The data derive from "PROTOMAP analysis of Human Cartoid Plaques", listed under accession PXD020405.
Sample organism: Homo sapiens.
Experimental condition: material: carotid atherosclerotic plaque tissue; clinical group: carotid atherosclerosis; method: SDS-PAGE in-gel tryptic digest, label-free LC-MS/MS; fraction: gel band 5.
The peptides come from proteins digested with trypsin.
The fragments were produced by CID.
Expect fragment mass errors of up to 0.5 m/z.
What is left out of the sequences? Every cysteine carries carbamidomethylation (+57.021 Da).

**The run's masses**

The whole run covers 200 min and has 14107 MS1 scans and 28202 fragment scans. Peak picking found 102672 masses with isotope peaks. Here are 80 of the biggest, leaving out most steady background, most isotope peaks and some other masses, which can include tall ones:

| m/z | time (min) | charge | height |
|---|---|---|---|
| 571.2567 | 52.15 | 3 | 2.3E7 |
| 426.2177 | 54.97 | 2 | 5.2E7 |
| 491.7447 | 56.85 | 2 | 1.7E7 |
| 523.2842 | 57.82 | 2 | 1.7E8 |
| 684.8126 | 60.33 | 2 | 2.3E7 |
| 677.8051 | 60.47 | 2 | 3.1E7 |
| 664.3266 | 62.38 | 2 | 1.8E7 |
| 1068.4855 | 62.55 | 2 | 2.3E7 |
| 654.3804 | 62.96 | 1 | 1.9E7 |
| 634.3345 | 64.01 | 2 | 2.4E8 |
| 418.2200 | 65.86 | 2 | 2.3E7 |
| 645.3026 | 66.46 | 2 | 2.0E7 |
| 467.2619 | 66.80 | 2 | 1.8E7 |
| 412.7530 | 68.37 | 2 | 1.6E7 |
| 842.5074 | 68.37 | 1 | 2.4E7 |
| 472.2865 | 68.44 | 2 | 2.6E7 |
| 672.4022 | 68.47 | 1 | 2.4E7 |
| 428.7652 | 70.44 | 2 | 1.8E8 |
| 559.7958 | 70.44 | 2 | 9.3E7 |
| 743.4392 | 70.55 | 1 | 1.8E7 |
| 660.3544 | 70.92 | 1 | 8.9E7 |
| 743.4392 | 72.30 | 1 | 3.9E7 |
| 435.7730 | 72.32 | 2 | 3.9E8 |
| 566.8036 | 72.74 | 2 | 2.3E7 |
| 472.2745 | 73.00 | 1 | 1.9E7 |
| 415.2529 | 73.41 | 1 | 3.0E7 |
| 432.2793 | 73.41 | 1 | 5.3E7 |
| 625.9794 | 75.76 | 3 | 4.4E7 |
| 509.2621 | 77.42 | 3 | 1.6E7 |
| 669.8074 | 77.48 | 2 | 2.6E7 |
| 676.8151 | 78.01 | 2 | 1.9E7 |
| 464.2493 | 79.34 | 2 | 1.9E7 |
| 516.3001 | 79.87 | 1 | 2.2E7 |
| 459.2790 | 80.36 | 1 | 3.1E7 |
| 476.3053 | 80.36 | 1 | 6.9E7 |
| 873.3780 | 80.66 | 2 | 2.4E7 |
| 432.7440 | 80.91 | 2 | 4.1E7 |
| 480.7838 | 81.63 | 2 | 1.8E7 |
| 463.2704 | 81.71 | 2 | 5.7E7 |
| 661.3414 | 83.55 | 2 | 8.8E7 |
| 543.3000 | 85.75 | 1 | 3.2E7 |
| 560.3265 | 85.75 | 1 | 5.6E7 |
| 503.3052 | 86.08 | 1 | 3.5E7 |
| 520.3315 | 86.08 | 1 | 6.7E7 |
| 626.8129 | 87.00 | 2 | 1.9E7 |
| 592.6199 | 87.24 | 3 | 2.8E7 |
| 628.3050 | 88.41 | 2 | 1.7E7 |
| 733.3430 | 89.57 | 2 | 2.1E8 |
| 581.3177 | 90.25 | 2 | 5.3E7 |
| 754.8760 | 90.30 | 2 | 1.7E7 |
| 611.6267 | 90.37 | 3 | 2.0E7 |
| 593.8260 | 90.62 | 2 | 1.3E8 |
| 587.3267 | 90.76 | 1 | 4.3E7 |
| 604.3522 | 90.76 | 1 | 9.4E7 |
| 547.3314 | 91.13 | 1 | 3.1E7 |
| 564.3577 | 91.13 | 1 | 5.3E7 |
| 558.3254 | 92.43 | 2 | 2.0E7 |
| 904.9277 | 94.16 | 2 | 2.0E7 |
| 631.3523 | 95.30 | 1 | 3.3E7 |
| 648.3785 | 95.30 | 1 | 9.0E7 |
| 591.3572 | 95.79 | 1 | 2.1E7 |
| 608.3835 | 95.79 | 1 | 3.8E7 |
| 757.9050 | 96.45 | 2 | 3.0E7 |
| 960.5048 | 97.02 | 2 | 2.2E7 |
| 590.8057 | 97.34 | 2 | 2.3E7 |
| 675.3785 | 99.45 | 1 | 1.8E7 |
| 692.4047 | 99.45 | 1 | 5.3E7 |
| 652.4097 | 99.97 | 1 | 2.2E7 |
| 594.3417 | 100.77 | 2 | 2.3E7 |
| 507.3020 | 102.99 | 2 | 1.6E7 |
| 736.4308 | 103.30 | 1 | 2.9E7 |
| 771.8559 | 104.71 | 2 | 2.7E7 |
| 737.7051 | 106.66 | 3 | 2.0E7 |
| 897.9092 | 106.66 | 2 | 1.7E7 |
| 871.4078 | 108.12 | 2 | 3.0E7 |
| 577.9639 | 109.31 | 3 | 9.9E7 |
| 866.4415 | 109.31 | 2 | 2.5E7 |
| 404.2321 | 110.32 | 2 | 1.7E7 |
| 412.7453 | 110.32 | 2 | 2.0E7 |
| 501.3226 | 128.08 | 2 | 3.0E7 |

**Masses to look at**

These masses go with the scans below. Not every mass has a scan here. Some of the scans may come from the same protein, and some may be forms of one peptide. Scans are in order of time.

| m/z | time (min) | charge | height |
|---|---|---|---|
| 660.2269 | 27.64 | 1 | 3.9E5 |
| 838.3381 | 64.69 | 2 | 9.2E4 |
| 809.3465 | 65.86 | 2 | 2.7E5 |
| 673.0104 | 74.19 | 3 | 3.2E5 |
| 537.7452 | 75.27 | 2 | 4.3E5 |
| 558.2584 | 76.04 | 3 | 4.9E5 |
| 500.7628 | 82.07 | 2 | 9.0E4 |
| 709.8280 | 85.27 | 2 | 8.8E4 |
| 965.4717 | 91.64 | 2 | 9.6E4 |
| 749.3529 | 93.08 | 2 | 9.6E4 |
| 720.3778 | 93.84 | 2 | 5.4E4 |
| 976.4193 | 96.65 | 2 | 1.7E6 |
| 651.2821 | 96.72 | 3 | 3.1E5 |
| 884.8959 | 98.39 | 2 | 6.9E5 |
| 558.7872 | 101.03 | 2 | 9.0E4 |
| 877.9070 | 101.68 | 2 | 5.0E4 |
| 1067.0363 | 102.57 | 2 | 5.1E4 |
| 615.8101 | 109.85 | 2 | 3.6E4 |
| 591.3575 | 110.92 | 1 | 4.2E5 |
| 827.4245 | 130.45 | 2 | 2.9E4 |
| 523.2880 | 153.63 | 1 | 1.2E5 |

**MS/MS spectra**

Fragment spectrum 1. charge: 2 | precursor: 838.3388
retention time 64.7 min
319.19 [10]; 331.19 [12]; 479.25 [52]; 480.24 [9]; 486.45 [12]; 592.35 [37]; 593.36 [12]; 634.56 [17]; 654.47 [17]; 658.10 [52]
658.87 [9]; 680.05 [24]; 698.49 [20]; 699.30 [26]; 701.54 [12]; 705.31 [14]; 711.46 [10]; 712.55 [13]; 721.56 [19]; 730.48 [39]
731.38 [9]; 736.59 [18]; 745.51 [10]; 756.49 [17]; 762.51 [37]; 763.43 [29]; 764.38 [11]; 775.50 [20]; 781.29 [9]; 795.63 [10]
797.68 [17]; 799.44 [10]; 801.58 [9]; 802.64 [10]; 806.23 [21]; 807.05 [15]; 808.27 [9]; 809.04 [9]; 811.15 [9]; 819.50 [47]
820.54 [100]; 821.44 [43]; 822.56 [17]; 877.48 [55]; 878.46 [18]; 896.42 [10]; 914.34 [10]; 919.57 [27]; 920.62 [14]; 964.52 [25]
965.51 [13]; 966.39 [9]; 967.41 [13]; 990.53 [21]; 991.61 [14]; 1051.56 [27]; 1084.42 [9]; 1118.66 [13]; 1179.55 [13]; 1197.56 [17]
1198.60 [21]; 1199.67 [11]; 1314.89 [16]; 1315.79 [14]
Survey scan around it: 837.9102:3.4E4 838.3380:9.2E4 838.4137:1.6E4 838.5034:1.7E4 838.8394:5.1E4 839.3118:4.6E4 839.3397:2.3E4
Suggested sequence: TDTCM(+15.99)SSN(+0.98)GLLCSGR
Estimated confidence: secure, 99%
Marked peaks: 319.19 (y3) | 479.25 (y4) | 480.24 (y4 iso1) | 592.35 (y5) | 593.36 (y5 iso1) | 680.05 (y12^2) | 705.31 (y6) | 730.48 (y13^2) | 762.51 (y7) | 781.29 (b7-18) | 799.44 (b7) | 877.48 (y8) | 878.46 (y8 iso1) | 896.42 (b8-18) | 914.34 (b8) | 964.52 (y9) | 965.51 (y9 iso1) | 1051.56 (y10) | 1084.42 (b10) | 1179.55 (b11-18) | 1197.56 (b11) | 1198.60 (y11) | 1199.67 (y11 iso1)

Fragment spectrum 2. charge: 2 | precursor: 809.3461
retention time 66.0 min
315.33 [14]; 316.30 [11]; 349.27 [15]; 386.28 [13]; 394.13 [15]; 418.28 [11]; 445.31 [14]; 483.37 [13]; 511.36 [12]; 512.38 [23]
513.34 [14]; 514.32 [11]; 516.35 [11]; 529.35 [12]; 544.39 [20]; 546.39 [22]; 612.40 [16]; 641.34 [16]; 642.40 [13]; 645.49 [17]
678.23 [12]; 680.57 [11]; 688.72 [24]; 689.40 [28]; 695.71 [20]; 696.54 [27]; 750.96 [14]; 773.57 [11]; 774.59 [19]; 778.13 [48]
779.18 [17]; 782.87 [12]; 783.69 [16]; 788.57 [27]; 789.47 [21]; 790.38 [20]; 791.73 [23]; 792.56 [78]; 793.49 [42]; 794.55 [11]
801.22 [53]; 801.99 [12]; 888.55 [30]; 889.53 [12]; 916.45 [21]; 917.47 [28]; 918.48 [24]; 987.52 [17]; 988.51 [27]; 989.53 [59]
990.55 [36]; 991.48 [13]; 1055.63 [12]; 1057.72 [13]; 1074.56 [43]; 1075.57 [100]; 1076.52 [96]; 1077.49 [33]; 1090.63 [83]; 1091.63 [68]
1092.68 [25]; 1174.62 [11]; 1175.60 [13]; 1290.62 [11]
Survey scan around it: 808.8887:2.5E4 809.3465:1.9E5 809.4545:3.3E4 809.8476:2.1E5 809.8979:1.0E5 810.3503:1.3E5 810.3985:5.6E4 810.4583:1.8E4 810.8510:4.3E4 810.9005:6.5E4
Suggested sequence: LESDVSAQM(+15.99)EYCR(+14.02)
Estimated confidence: outside chance, 30%
Competing matches: LESDVSAQM(+15.99)E(+14.02)YCR [outside chance, 10%]
Marked peaks (first sequence): 349.27 (y2) | 445.31 (b4) | 512.38 (y3) | 516.35 (a5) | 544.39 (b5) | 641.34 (y4) | 788.57 (y5) | 916.45 (y6) | 987.52 (y7) | 1074.56 (y8)

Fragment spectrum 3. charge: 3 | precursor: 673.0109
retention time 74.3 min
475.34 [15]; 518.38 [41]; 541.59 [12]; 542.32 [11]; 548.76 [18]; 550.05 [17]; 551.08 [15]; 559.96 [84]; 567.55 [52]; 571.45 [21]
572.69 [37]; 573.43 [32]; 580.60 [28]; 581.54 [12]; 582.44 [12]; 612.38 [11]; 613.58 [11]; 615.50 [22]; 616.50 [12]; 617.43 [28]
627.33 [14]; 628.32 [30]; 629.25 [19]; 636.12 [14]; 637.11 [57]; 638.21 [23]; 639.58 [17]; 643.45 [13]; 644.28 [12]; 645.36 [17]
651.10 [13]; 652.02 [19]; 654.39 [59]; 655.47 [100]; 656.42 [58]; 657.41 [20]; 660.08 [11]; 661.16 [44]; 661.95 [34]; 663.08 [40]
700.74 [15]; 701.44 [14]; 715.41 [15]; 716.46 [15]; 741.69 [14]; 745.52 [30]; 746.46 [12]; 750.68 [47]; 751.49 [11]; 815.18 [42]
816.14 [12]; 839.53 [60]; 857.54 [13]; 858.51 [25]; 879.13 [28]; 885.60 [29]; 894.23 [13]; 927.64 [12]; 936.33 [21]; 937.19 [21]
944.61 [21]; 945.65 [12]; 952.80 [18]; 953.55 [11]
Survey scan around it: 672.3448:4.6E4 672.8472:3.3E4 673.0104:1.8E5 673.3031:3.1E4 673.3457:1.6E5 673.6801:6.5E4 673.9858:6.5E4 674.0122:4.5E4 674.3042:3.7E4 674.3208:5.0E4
Suggested sequence: TEDKLQAASSQLQVEQNK
Estimated confidence: secure, 99%
Marked peaks: 518.38 (y4) | 580.60 (b11^2) | 617.43 (y5) | 637.11 (b12^2) | 652.02 (y12^2) | 715.41 (b6) | 745.52 (y6) | 746.46 (y6 iso1) | 750.68 (b14^2) | 815.18 (b15^2) | 839.53 (b8-18) | 857.54 (b8) | 858.51 (y7) | 879.13 (b16^2) | 894.23 (y16^2) | 936.33 (b17^2) | 944.61 (b9) | 945.65 (b9 iso1)

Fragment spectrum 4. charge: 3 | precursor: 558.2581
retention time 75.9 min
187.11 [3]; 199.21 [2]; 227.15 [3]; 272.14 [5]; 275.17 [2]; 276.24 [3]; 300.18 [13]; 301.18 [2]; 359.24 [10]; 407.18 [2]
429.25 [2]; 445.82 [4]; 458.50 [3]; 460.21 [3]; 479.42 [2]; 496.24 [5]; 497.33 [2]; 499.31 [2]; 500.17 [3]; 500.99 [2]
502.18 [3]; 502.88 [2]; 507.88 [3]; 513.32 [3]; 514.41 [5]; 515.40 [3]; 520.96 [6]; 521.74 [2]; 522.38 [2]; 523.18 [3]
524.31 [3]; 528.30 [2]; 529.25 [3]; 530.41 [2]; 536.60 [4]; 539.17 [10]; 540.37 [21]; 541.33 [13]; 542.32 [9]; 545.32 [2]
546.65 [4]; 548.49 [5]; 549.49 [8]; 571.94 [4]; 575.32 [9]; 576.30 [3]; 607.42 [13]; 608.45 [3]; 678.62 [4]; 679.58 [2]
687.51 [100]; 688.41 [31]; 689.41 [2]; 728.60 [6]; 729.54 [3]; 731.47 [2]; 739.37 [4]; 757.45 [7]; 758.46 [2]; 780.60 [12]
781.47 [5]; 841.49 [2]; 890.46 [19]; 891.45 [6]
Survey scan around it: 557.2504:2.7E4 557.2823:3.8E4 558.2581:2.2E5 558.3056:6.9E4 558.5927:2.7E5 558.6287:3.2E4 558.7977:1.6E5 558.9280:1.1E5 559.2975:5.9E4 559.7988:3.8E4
Suggested sequence: GEEIYSM(+15.99)DEGIRTR at M+1
Estimated confidence: favoured, 65%
Marked peaks: 187.11 (b2) | 276.24 (y2) | 429.25 (b4) | 539.17 (y13^3) | 545.32 (y4) | 731.47 (y6)

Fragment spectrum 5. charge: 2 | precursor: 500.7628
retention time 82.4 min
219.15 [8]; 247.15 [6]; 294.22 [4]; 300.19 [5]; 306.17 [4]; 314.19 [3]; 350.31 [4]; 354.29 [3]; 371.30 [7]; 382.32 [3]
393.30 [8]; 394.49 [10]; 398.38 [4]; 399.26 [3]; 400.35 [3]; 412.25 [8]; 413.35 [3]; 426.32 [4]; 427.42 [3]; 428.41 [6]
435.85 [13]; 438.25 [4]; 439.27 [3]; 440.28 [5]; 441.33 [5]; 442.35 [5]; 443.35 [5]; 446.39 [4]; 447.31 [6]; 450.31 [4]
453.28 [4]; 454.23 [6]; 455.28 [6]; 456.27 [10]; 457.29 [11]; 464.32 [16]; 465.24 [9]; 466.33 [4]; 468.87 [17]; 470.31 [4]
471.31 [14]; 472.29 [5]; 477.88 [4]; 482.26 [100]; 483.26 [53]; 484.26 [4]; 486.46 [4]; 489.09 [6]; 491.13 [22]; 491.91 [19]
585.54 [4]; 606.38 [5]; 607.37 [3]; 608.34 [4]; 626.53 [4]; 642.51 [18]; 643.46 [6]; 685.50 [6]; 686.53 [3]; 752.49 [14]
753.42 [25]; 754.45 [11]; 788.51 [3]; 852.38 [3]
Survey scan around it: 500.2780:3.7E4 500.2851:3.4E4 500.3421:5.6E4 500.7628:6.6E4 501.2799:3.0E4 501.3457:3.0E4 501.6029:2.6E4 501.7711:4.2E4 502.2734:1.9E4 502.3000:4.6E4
Suggested sequence: TM(+15.99)M(+15.99)LVVFK
Estimated confidence: probable, 90%
Marked peaks: 294.22 (y2) | 393.30 (y3) | 491.13 (b4-18) | 608.34 (b5) | 752.49 (y6)

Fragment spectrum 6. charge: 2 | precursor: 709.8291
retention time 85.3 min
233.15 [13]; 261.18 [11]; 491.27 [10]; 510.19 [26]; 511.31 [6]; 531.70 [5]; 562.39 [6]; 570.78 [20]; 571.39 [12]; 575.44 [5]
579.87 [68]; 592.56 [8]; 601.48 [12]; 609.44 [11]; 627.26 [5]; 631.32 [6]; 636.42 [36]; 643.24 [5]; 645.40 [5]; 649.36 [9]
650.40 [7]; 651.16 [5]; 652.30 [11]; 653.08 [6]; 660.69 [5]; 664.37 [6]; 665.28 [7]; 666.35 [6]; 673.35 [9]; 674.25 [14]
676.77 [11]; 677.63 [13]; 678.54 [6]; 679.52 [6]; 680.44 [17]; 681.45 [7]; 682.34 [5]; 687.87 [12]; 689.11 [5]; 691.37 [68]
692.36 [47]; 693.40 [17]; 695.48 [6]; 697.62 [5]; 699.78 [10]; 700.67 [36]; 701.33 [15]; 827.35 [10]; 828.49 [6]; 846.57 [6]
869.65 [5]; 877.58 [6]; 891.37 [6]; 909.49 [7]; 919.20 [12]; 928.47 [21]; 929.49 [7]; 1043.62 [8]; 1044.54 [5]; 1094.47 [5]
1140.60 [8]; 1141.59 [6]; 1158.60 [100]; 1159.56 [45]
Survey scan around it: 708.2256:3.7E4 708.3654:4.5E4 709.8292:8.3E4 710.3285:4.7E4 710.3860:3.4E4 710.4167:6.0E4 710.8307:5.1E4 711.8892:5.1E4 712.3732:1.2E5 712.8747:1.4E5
Suggested sequence: FLN(+0.98)DTM(+15.99)AVYEAK
Estimated confidence: probable, 95%
Marked peaks: 233.15 (a2) | 261.18 (b2) | 491.27 (b4) | 510.19 (y4) | 511.31 (y4 iso1) | 570.78 (y10-18^2) | 575.44 (b5-17) | 579.87 (y10^2) | 609.44 (y5) | 636.42 (y11^2) | 680.44 (y6) | 681.45 (y6 iso1) | 700.67 (precursor-18^2) | 827.35 (y7) | 828.49 (y7 iso1) | 891.37 (b8-18) | 909.49 (b8) | 928.47 (y8) | 929.49 (y8 iso1) | 1043.62 (y9) | 1140.60 (y10-18) | 1158.60 (y10) | 1159.56 (y10 iso1)

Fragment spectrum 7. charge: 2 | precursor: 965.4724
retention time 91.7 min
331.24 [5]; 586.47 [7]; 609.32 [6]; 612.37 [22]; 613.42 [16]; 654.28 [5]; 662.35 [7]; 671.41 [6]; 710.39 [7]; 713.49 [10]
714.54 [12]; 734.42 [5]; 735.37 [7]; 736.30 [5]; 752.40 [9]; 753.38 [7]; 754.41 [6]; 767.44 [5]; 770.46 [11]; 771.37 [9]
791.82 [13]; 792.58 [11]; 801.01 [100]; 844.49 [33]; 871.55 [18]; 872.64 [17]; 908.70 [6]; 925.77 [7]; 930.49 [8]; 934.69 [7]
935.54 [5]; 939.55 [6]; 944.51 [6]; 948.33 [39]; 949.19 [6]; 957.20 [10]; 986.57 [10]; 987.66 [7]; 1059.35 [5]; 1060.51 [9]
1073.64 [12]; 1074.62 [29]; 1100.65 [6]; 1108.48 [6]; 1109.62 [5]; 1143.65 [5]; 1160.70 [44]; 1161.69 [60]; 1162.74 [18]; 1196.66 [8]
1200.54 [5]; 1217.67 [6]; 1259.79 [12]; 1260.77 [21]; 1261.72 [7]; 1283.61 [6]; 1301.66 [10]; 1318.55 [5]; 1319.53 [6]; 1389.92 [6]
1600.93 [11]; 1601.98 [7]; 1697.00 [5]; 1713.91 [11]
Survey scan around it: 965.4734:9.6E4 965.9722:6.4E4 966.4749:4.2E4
Suggested sequence: NGASPN(+0.98)EVSSDGTTPLAIAK
Estimated confidence: probable, 85%
Marked peaks: 331.24 (y3) | 612.37 (y6) | 654.28 (b7-17) | 671.41 (b7) | 713.49 (y7) | 752.40 (b8-18) | 770.46 (b8) | 801.01 (y16^2) | 844.49 (y17^2) | 871.55 (y9) | 908.70 (y19^2) | 944.51 (b10) | 986.57 (y10) | 987.66 (y10 iso1) | 1059.35 (b11) | 1073.64 (y11) | 1143.65 (y12-17) | 1160.70 (y12) | 1200.54 (b13-17) | 1217.67 (b13) | 1259.79 (y13) | 1301.66 (b14-17) | 1318.55 (b14) | 1600.93 (y16) | 1601.98 (y16 iso1)

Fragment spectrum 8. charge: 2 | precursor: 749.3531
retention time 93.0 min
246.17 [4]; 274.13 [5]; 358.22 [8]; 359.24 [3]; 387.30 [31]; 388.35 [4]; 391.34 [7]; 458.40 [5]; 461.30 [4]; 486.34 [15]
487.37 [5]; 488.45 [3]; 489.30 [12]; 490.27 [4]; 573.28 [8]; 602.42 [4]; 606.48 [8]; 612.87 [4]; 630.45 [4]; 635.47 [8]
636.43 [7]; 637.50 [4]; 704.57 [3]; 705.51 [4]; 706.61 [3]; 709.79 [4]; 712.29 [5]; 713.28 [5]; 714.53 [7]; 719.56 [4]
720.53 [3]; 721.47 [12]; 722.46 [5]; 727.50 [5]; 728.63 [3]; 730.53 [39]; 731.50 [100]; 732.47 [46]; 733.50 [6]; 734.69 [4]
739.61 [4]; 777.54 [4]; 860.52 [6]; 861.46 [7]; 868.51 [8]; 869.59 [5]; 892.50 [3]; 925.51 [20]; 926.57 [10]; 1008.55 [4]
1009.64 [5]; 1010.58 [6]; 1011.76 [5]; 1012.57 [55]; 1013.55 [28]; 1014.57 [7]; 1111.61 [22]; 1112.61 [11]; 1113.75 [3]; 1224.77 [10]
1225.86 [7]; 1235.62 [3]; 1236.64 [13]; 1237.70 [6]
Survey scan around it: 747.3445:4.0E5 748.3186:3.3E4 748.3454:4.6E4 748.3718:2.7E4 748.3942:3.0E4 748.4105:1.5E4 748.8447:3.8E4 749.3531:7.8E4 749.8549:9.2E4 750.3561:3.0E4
Suggested sequence: CLLVSGFDSQSER
Estimated confidence: secure, 99%
Marked peaks: 246.17 (a2) | 274.13 (b2) | 387.30 (b3) | 388.35 (b3 iso1) | 391.34 (y3) | 458.40 (a4) | 486.34 (b4) | 487.37 (b4 iso1) | 573.28 (b5) | 602.42 (a6) | 606.48 (y5) | 612.87 (y11^2) | 630.45 (b6) | 721.47 (y6) | 722.46 (y6 iso1) | 777.54 (b7) | 868.51 (y7) | 869.59 (y7 iso1) | 892.50 (b8) | 925.51 (y8) | 926.57 (y8 iso1) | 1012.57 (y9) | 1013.55 (y9 iso1) | 1111.61 (y10) | 1112.61 (y10 iso1) | 1224.77 (y11) | 1225.86 (y11 iso1)

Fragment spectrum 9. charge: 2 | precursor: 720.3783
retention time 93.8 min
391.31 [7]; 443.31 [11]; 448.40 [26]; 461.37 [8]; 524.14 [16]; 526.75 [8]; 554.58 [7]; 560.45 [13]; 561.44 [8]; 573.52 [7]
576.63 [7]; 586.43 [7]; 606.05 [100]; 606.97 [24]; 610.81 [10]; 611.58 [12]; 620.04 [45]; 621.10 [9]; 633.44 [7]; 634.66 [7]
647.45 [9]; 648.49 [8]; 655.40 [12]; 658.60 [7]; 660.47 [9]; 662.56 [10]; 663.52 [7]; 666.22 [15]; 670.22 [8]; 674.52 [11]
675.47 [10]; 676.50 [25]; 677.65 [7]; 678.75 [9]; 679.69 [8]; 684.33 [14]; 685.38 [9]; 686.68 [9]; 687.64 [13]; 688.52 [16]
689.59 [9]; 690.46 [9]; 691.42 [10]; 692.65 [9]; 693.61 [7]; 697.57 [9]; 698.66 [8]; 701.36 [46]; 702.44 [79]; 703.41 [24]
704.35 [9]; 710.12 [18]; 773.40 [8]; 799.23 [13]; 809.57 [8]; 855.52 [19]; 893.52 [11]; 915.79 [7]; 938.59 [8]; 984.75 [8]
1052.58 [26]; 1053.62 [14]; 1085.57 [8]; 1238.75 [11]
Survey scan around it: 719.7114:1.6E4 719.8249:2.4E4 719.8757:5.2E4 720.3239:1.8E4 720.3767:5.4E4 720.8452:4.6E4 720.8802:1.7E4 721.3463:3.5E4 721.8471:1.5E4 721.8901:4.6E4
Suggested sequence: SLSVNEM(+15.99)TLSTLK at M+1
Estimated confidence: secure, 99%
Marked peaks: 448.40 (y4) | 576.63 (y10^2) | 620.04 (y11^2) | 662.56 (y6) | 676.50 (y12^2) | 809.57 (y7) | 938.59 (y8) | 1052.58 (y9) | 1053.62 (y9 iso1) | 1238.75 (y11)

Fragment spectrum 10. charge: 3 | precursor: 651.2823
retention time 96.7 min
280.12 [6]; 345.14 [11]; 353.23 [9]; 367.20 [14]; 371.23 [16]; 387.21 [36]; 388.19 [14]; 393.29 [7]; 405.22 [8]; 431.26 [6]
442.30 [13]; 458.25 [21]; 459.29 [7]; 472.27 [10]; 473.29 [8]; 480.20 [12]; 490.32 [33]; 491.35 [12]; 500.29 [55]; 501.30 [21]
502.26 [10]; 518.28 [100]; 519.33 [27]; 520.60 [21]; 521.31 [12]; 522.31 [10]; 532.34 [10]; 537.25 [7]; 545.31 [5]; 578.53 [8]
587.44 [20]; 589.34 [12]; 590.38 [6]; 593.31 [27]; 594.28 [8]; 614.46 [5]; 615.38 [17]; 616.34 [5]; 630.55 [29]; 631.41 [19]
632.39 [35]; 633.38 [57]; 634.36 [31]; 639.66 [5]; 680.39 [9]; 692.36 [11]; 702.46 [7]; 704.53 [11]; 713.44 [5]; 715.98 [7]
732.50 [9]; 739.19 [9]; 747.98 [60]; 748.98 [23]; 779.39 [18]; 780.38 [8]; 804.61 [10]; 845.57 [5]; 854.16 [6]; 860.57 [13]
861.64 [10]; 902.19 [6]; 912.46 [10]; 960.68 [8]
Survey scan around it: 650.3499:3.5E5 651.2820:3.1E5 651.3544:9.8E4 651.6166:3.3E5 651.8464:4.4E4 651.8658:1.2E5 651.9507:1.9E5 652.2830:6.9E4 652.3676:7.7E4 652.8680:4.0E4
Suggested sequence: ACLISM(+15.99)GYNM(+15.99)GEAEFAR
Estimated confidence: secure, 99%
Marked peaks: 345.14 (b3) | 393.29 (y3) | 458.25 (b4) | 459.29 (b4 iso1) | 520.60 (y9^2) | 545.31 (b5) | 587.44 (b10^2) | 593.31 (y5) | 594.28 (y5 iso1) | 680.39 (b12^2) | 692.36 (b6) | 704.53 (y12^2) | 715.98 (b13^2) | 747.98 (y13^2) | 779.39 (y7) | 804.61 (y14^2) | 912.46 (b8)

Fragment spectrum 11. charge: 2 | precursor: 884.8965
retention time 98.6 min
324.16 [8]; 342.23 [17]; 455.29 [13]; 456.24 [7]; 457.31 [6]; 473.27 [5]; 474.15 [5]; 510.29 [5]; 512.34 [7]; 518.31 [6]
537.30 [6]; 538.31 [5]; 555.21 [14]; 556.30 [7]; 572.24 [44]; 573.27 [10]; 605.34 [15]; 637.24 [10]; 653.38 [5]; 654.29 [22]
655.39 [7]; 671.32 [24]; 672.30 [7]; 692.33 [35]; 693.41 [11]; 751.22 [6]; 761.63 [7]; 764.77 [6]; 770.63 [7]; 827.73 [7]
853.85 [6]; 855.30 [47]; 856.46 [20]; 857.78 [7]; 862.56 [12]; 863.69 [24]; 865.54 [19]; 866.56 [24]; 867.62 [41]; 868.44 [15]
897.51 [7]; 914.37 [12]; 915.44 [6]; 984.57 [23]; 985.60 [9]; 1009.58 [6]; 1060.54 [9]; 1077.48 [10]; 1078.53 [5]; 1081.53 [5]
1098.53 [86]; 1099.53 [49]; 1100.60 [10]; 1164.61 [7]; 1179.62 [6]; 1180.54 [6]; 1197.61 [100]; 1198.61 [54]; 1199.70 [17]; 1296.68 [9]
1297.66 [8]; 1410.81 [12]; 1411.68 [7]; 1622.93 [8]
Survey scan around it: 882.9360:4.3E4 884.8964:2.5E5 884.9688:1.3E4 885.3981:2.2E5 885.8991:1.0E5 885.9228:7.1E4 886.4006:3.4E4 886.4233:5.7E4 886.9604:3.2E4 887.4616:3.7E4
Suggested sequence: DNENVVNEYSSELEK
Estimated confidence: secure, 99%
Marked peaks: 342.23 (b3-17) | 455.29 (b4-18) | 473.27 (b4) | 518.31 (y4) | 555.21 (b5-17) | 556.30 (b5-17 iso1) | 572.24 (b5) | 573.27 (b5 iso1) | 605.34 (y5) | 653.38 (b6-18) | 654.29 (b6-17) | 655.39 (b6-17 iso1) | 671.32 (b6) | 672.30 (b6 iso1) | 692.33 (y6) | 693.41 (y6 iso1) | 770.63 (y13^2) | 855.30 (y7) | 856.46 (y7 iso1) | 897.51 (b8-17) | 914.37 (b8) | 915.44 (b8 iso1) | 984.57 (y8) | 985.60 (y8 iso1) | 1060.54 (b9-17) | 1077.48 (b9) | 1078.53 (b9 iso1) | 1081.53 (y9-17) | 1098.53 (y9) | 1099.53 (y9 iso1) | 1164.61 (b10) | 1179.62 (y10-18) | 1180.54 (y10-17) | 1197.61 (y10) | 1198.61 (y10 iso1) | 1296.68 (y11) | 1297.66 (y11 iso1) | 1410.81 (y12) | 1411.68 (y12 iso1)

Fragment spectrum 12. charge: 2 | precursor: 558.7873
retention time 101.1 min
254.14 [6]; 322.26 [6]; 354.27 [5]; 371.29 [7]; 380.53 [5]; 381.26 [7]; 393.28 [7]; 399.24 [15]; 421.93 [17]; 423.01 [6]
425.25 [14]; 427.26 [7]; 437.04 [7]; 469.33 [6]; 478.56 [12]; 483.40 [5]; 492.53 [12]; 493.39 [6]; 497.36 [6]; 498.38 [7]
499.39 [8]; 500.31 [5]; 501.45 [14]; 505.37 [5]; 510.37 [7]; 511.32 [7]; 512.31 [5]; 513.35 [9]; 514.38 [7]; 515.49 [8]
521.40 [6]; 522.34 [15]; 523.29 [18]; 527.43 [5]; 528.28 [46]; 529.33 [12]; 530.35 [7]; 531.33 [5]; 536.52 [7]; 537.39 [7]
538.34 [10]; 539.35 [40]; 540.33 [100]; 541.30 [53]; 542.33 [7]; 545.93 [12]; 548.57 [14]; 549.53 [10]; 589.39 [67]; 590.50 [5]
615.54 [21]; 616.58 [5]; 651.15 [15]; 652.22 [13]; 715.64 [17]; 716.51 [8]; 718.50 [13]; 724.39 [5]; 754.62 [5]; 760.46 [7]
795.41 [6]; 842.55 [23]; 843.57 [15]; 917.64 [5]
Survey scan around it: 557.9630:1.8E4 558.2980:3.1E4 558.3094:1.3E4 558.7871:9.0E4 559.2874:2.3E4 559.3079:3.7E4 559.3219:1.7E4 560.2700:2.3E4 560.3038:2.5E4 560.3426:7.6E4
Suggested sequence: (-17.03)-QSSLEPVAFR
Estimated confidence: secure, 99%
Marked peaks: 322.26 (y2) | 371.29 (a4) | 381.26 (b4-18) | 393.28 (y3) | 399.24 (b4) | 511.32 (b5-17) | 528.28 (b5) | 529.33 (b5 iso1) | 589.39 (y5) | 590.50 (y5 iso1) | 718.50 (y6) | 724.39 (b7) | 795.41 (b8)

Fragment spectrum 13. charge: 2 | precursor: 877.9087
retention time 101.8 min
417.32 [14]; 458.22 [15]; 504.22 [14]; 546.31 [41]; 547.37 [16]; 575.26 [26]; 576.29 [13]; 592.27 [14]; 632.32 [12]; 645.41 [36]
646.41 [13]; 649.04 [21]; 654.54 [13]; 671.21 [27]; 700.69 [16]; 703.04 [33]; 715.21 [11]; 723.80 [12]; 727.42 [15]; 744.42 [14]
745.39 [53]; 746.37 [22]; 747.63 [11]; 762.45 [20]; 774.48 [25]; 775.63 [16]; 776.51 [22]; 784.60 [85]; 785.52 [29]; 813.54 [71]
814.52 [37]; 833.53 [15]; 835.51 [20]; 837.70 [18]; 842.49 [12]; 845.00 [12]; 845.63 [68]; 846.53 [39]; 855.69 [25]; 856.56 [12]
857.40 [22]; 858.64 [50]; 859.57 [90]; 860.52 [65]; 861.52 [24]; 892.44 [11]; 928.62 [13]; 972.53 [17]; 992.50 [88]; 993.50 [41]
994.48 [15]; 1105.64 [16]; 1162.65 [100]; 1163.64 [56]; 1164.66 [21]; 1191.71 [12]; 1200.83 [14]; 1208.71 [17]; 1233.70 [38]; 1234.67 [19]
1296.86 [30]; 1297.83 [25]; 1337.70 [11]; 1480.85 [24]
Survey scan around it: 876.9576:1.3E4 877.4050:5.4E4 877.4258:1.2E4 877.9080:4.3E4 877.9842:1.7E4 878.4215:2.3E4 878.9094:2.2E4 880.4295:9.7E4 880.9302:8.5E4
Suggested sequence: GEYGNAGIM(+15.99)AEVEELR at M+1
Estimated confidence: secure, 99%
Marked peaks: 417.32 (y3) | 504.22 (b5-17) | 546.31 (y4) | 547.37 (y4 iso1) | 575.26 (b6-17) | 576.29 (b6-17 iso1) | 592.27 (b6) | 632.32 (b7-17) | 645.41 (y5) | 646.41 (y5 iso1) | 703.04 (y13^2) | 744.42 (b8-18) | 745.39 (b8-17) | 746.37 (b8-17 iso1) | 762.45 (b8) | 774.48 (y6) | 775.63 (y6 iso1) | 784.60 (y14^2) | 845.63 (y7) | 846.53 (y7 iso1) | 892.44 (b9-17) | 992.50 (y8) | 993.50 (y8 iso1) | 1105.64 (y9) | 1162.65 (y10) | 1163.64 (y10 iso1) | 1208.71 (b12) | 1233.70 (y11) | 1234.67 (y11 iso1) | 1337.70 (b13)

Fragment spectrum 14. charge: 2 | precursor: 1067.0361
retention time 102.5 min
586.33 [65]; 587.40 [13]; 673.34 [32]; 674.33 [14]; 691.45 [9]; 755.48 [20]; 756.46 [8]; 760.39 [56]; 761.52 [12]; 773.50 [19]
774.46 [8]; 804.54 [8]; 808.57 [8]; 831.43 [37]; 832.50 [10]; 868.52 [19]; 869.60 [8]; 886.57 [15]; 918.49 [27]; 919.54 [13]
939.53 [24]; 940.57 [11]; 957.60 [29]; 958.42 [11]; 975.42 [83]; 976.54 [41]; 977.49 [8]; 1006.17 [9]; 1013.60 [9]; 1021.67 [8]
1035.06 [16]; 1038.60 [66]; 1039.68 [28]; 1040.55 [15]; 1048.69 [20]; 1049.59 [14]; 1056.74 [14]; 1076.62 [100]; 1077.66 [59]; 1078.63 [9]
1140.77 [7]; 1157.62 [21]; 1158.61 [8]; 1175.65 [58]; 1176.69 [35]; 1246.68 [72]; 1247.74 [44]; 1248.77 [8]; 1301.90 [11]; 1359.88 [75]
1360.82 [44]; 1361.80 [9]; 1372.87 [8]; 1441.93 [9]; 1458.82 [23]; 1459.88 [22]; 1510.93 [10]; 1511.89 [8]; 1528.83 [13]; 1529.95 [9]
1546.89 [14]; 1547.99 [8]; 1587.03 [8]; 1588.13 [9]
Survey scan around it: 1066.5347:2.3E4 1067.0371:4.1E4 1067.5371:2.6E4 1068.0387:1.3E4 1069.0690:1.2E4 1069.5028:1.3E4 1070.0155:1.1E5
Suggested sequence: TM(+15.99)SPIQVLAVTGSASSPEQGR at M+1
Estimated confidence: favoured, 75%
Competing matches: TMSP(+15.99)IQVLAVTGSASSPEQGR at M+1 [outside chance, 20%]
Marked peaks (first sequence): 586.33 (y5) | 587.40 (y5 iso1) | 673.34 (y6) | 674.33 (b6) | 755.48 (b7-18) | 760.39 (y7) | 761.52 (y7 iso1) | 773.50 (b7) | 774.46 (b7 iso1) | 831.43 (y8) | 832.50 (y8 iso1) | 868.52 (b8-18) | 886.57 (b8) | 918.49 (y9) | 919.54 (y9 iso1) | 939.53 (b9-18) | 957.60 (b9) | 958.42 (b9 iso1) | 975.42 (y10) | 976.54 (y10 iso1) | 1038.60 (b10-18) | 1039.68 (b10-18 iso1) | 1056.74 (b10) | 1076.62 (y11) | 1077.66 (y11 iso1) | 1140.77 (b11-17) | 1157.62 (b11 or y12-18) | 1175.65 (y12) | 1176.69 (y12 iso1) | 1246.68 (y13) | 1247.74 (y13 iso1) | 1359.88 (y14) | 1360.82 (y14 iso1) | 1372.87 (b14) | 1458.82 (y15) | 1528.83 (b16-18) | 1529.95 (b16-18 iso1) | 1546.89 (b16) | 1547.99 (b16 iso1)

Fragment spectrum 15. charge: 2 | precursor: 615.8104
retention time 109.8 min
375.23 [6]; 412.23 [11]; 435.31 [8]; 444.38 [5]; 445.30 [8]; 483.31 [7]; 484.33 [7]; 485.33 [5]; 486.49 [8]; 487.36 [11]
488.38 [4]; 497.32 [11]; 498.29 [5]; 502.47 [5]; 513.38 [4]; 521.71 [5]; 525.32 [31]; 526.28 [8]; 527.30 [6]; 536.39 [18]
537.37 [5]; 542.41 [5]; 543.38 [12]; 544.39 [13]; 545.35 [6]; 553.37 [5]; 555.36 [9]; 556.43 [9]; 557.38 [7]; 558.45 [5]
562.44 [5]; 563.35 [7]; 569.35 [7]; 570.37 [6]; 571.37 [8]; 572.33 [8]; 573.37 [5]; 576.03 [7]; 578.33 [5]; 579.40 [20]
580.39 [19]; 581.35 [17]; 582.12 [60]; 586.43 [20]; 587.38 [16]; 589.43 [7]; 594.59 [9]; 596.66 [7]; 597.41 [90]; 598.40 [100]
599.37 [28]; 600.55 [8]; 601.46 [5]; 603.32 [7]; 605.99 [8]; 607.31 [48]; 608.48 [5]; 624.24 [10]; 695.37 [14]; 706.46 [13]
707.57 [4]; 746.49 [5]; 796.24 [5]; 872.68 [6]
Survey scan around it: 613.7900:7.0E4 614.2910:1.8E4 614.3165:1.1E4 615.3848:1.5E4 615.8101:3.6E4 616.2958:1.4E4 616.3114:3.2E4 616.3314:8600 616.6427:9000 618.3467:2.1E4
Suggested sequence: (-17.03)-QANDLVATLM(+15.99)R
Estimated confidence: secure, 99%
Marked peaks: 412.23 (b4) | 435.31 (y3) | 497.32 (a5) | 525.32 (b5) | 526.28 (b5 iso1) | 536.39 (y4) | 537.37 (y4 iso1) | 589.43 (y5-18) | 624.24 (b6) | 695.37 (b7) | 706.46 (y6) | 707.57 (y6 iso1)

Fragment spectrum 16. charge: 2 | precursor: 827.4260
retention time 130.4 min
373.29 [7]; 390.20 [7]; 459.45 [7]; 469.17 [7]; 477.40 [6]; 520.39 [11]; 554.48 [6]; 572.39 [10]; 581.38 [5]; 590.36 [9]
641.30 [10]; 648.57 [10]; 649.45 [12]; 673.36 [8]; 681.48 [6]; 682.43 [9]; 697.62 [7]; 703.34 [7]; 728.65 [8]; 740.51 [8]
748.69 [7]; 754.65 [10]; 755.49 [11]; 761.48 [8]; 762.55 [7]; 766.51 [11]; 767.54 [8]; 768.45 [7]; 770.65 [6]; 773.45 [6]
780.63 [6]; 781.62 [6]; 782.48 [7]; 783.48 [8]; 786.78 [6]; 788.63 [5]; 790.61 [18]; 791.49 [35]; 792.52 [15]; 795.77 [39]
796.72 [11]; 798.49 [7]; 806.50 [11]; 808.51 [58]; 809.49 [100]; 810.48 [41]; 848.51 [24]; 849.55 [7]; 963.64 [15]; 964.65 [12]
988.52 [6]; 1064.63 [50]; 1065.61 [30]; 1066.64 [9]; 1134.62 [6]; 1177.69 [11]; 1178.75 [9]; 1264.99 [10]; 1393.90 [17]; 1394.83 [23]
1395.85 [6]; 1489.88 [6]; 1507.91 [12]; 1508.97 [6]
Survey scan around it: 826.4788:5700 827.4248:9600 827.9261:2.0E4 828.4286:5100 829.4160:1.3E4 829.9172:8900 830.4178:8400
Suggested sequence: LM(+15.99)ESITDSLQM(+15.99)LIK
Estimated confidence: secure, 99%
Marked peaks: 390.20 (b3) | 459.45 (b4-18) | 477.40 (b4) | 520.39 (y4) | 572.39 (b5-18) | 590.36 (b5) | 648.57 (y5) | 673.36 (b6-18) | 697.62 (y12^2) | 761.48 (y6) | 788.63 (b7-18) | 806.50 (b7) | 848.51 (y7) | 849.55 (y7 iso1) | 963.64 (y8) | 988.52 (b9-18) | 1064.63 (y9) | 1065.61 (y9 iso1) | 1134.62 (b10) | 1177.69 (y10) | 1178.75 (y10 iso1) | 1264.99 (y11) | 1393.90 (y12) | 1394.83 (b12) | 1395.85 (b12 iso1) | 1489.88 (b13-18) | 1507.91 (b13) | 1508.97 (b13 iso1)

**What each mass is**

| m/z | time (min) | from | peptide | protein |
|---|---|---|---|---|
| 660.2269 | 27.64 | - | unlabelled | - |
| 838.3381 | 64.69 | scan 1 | TDTCM(+15.99)SSN(+0.98)GLLCSGR | ITGB3 |
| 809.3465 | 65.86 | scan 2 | LESDVSAQM(+15.99)EYCR(+14.02) (only a guess) | FGB, if the peptide is right |
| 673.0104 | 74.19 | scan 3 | TEDKLQAASSQLQVEQNK | FILIP1L |
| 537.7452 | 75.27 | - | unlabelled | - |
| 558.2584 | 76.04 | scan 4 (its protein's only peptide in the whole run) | GEEIYSM(+15.99)DEGIRTR at M+1 (uncertain) | IPO9, if the peptide is right (rests on one peptide) |
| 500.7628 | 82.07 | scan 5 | TM(+15.99)M(+15.99)LVVFK | STRIP1 (or a close relative) |
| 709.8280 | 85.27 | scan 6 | FLN(+0.98)DTM(+15.99)AVYEAK | SERPINA4 |
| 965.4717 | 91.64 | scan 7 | NGASPN(+0.98)EVSSDGTTPLAIAK | ANK1 |
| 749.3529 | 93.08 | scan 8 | CLLVSGFDSQSER | CORO7 |
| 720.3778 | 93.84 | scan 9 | SLSVNEM(+15.99)TLSTLK at M+1 | DPYD |
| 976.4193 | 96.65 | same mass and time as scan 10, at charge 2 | ACLISM(+15.99)GYNM(+15.99)GEAEFAR | ACTN1 (or a close relative) |
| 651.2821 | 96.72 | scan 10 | ACLISM(+15.99)GYNM(+15.99)GEAEFAR | ACTN1 (or a close relative) |
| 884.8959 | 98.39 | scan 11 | DNENVVNEYSSELEK | FGB |
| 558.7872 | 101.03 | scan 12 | (-17.03)-QSSLEPVAFR | CORO7 |
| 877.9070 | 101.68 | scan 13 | GEYGNAGIM(+15.99)AEVEELR at M+1 | FILIP1L |
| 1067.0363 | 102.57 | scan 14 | TM(+15.99)SPIQVLAVTGSASSPEQGR at M+1 (site uncertain) | FILIP1L |
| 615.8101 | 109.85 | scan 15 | (-17.03)-QANDLVATLM(+15.99)R | MYO1F |
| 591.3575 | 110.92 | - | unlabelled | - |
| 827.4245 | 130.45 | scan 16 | LM(+15.99)ESITDSLQM(+15.99)LIK | SYNPO2 |
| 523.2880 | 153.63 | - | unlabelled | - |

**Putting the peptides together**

- Scans 3, 13 and 14: 3 peptides of Filamin A-interacting protein 1-like (FILIP1L, Q4L180). These scans cover residues 361-376, 514-531 and 998-1018 of its 1135 residues.
- Scans 8 and 12: 2 peptides of Coronin-7 (CORO7, P57737). These scans cover residues 695-707 and 805-814 of its 925 residues.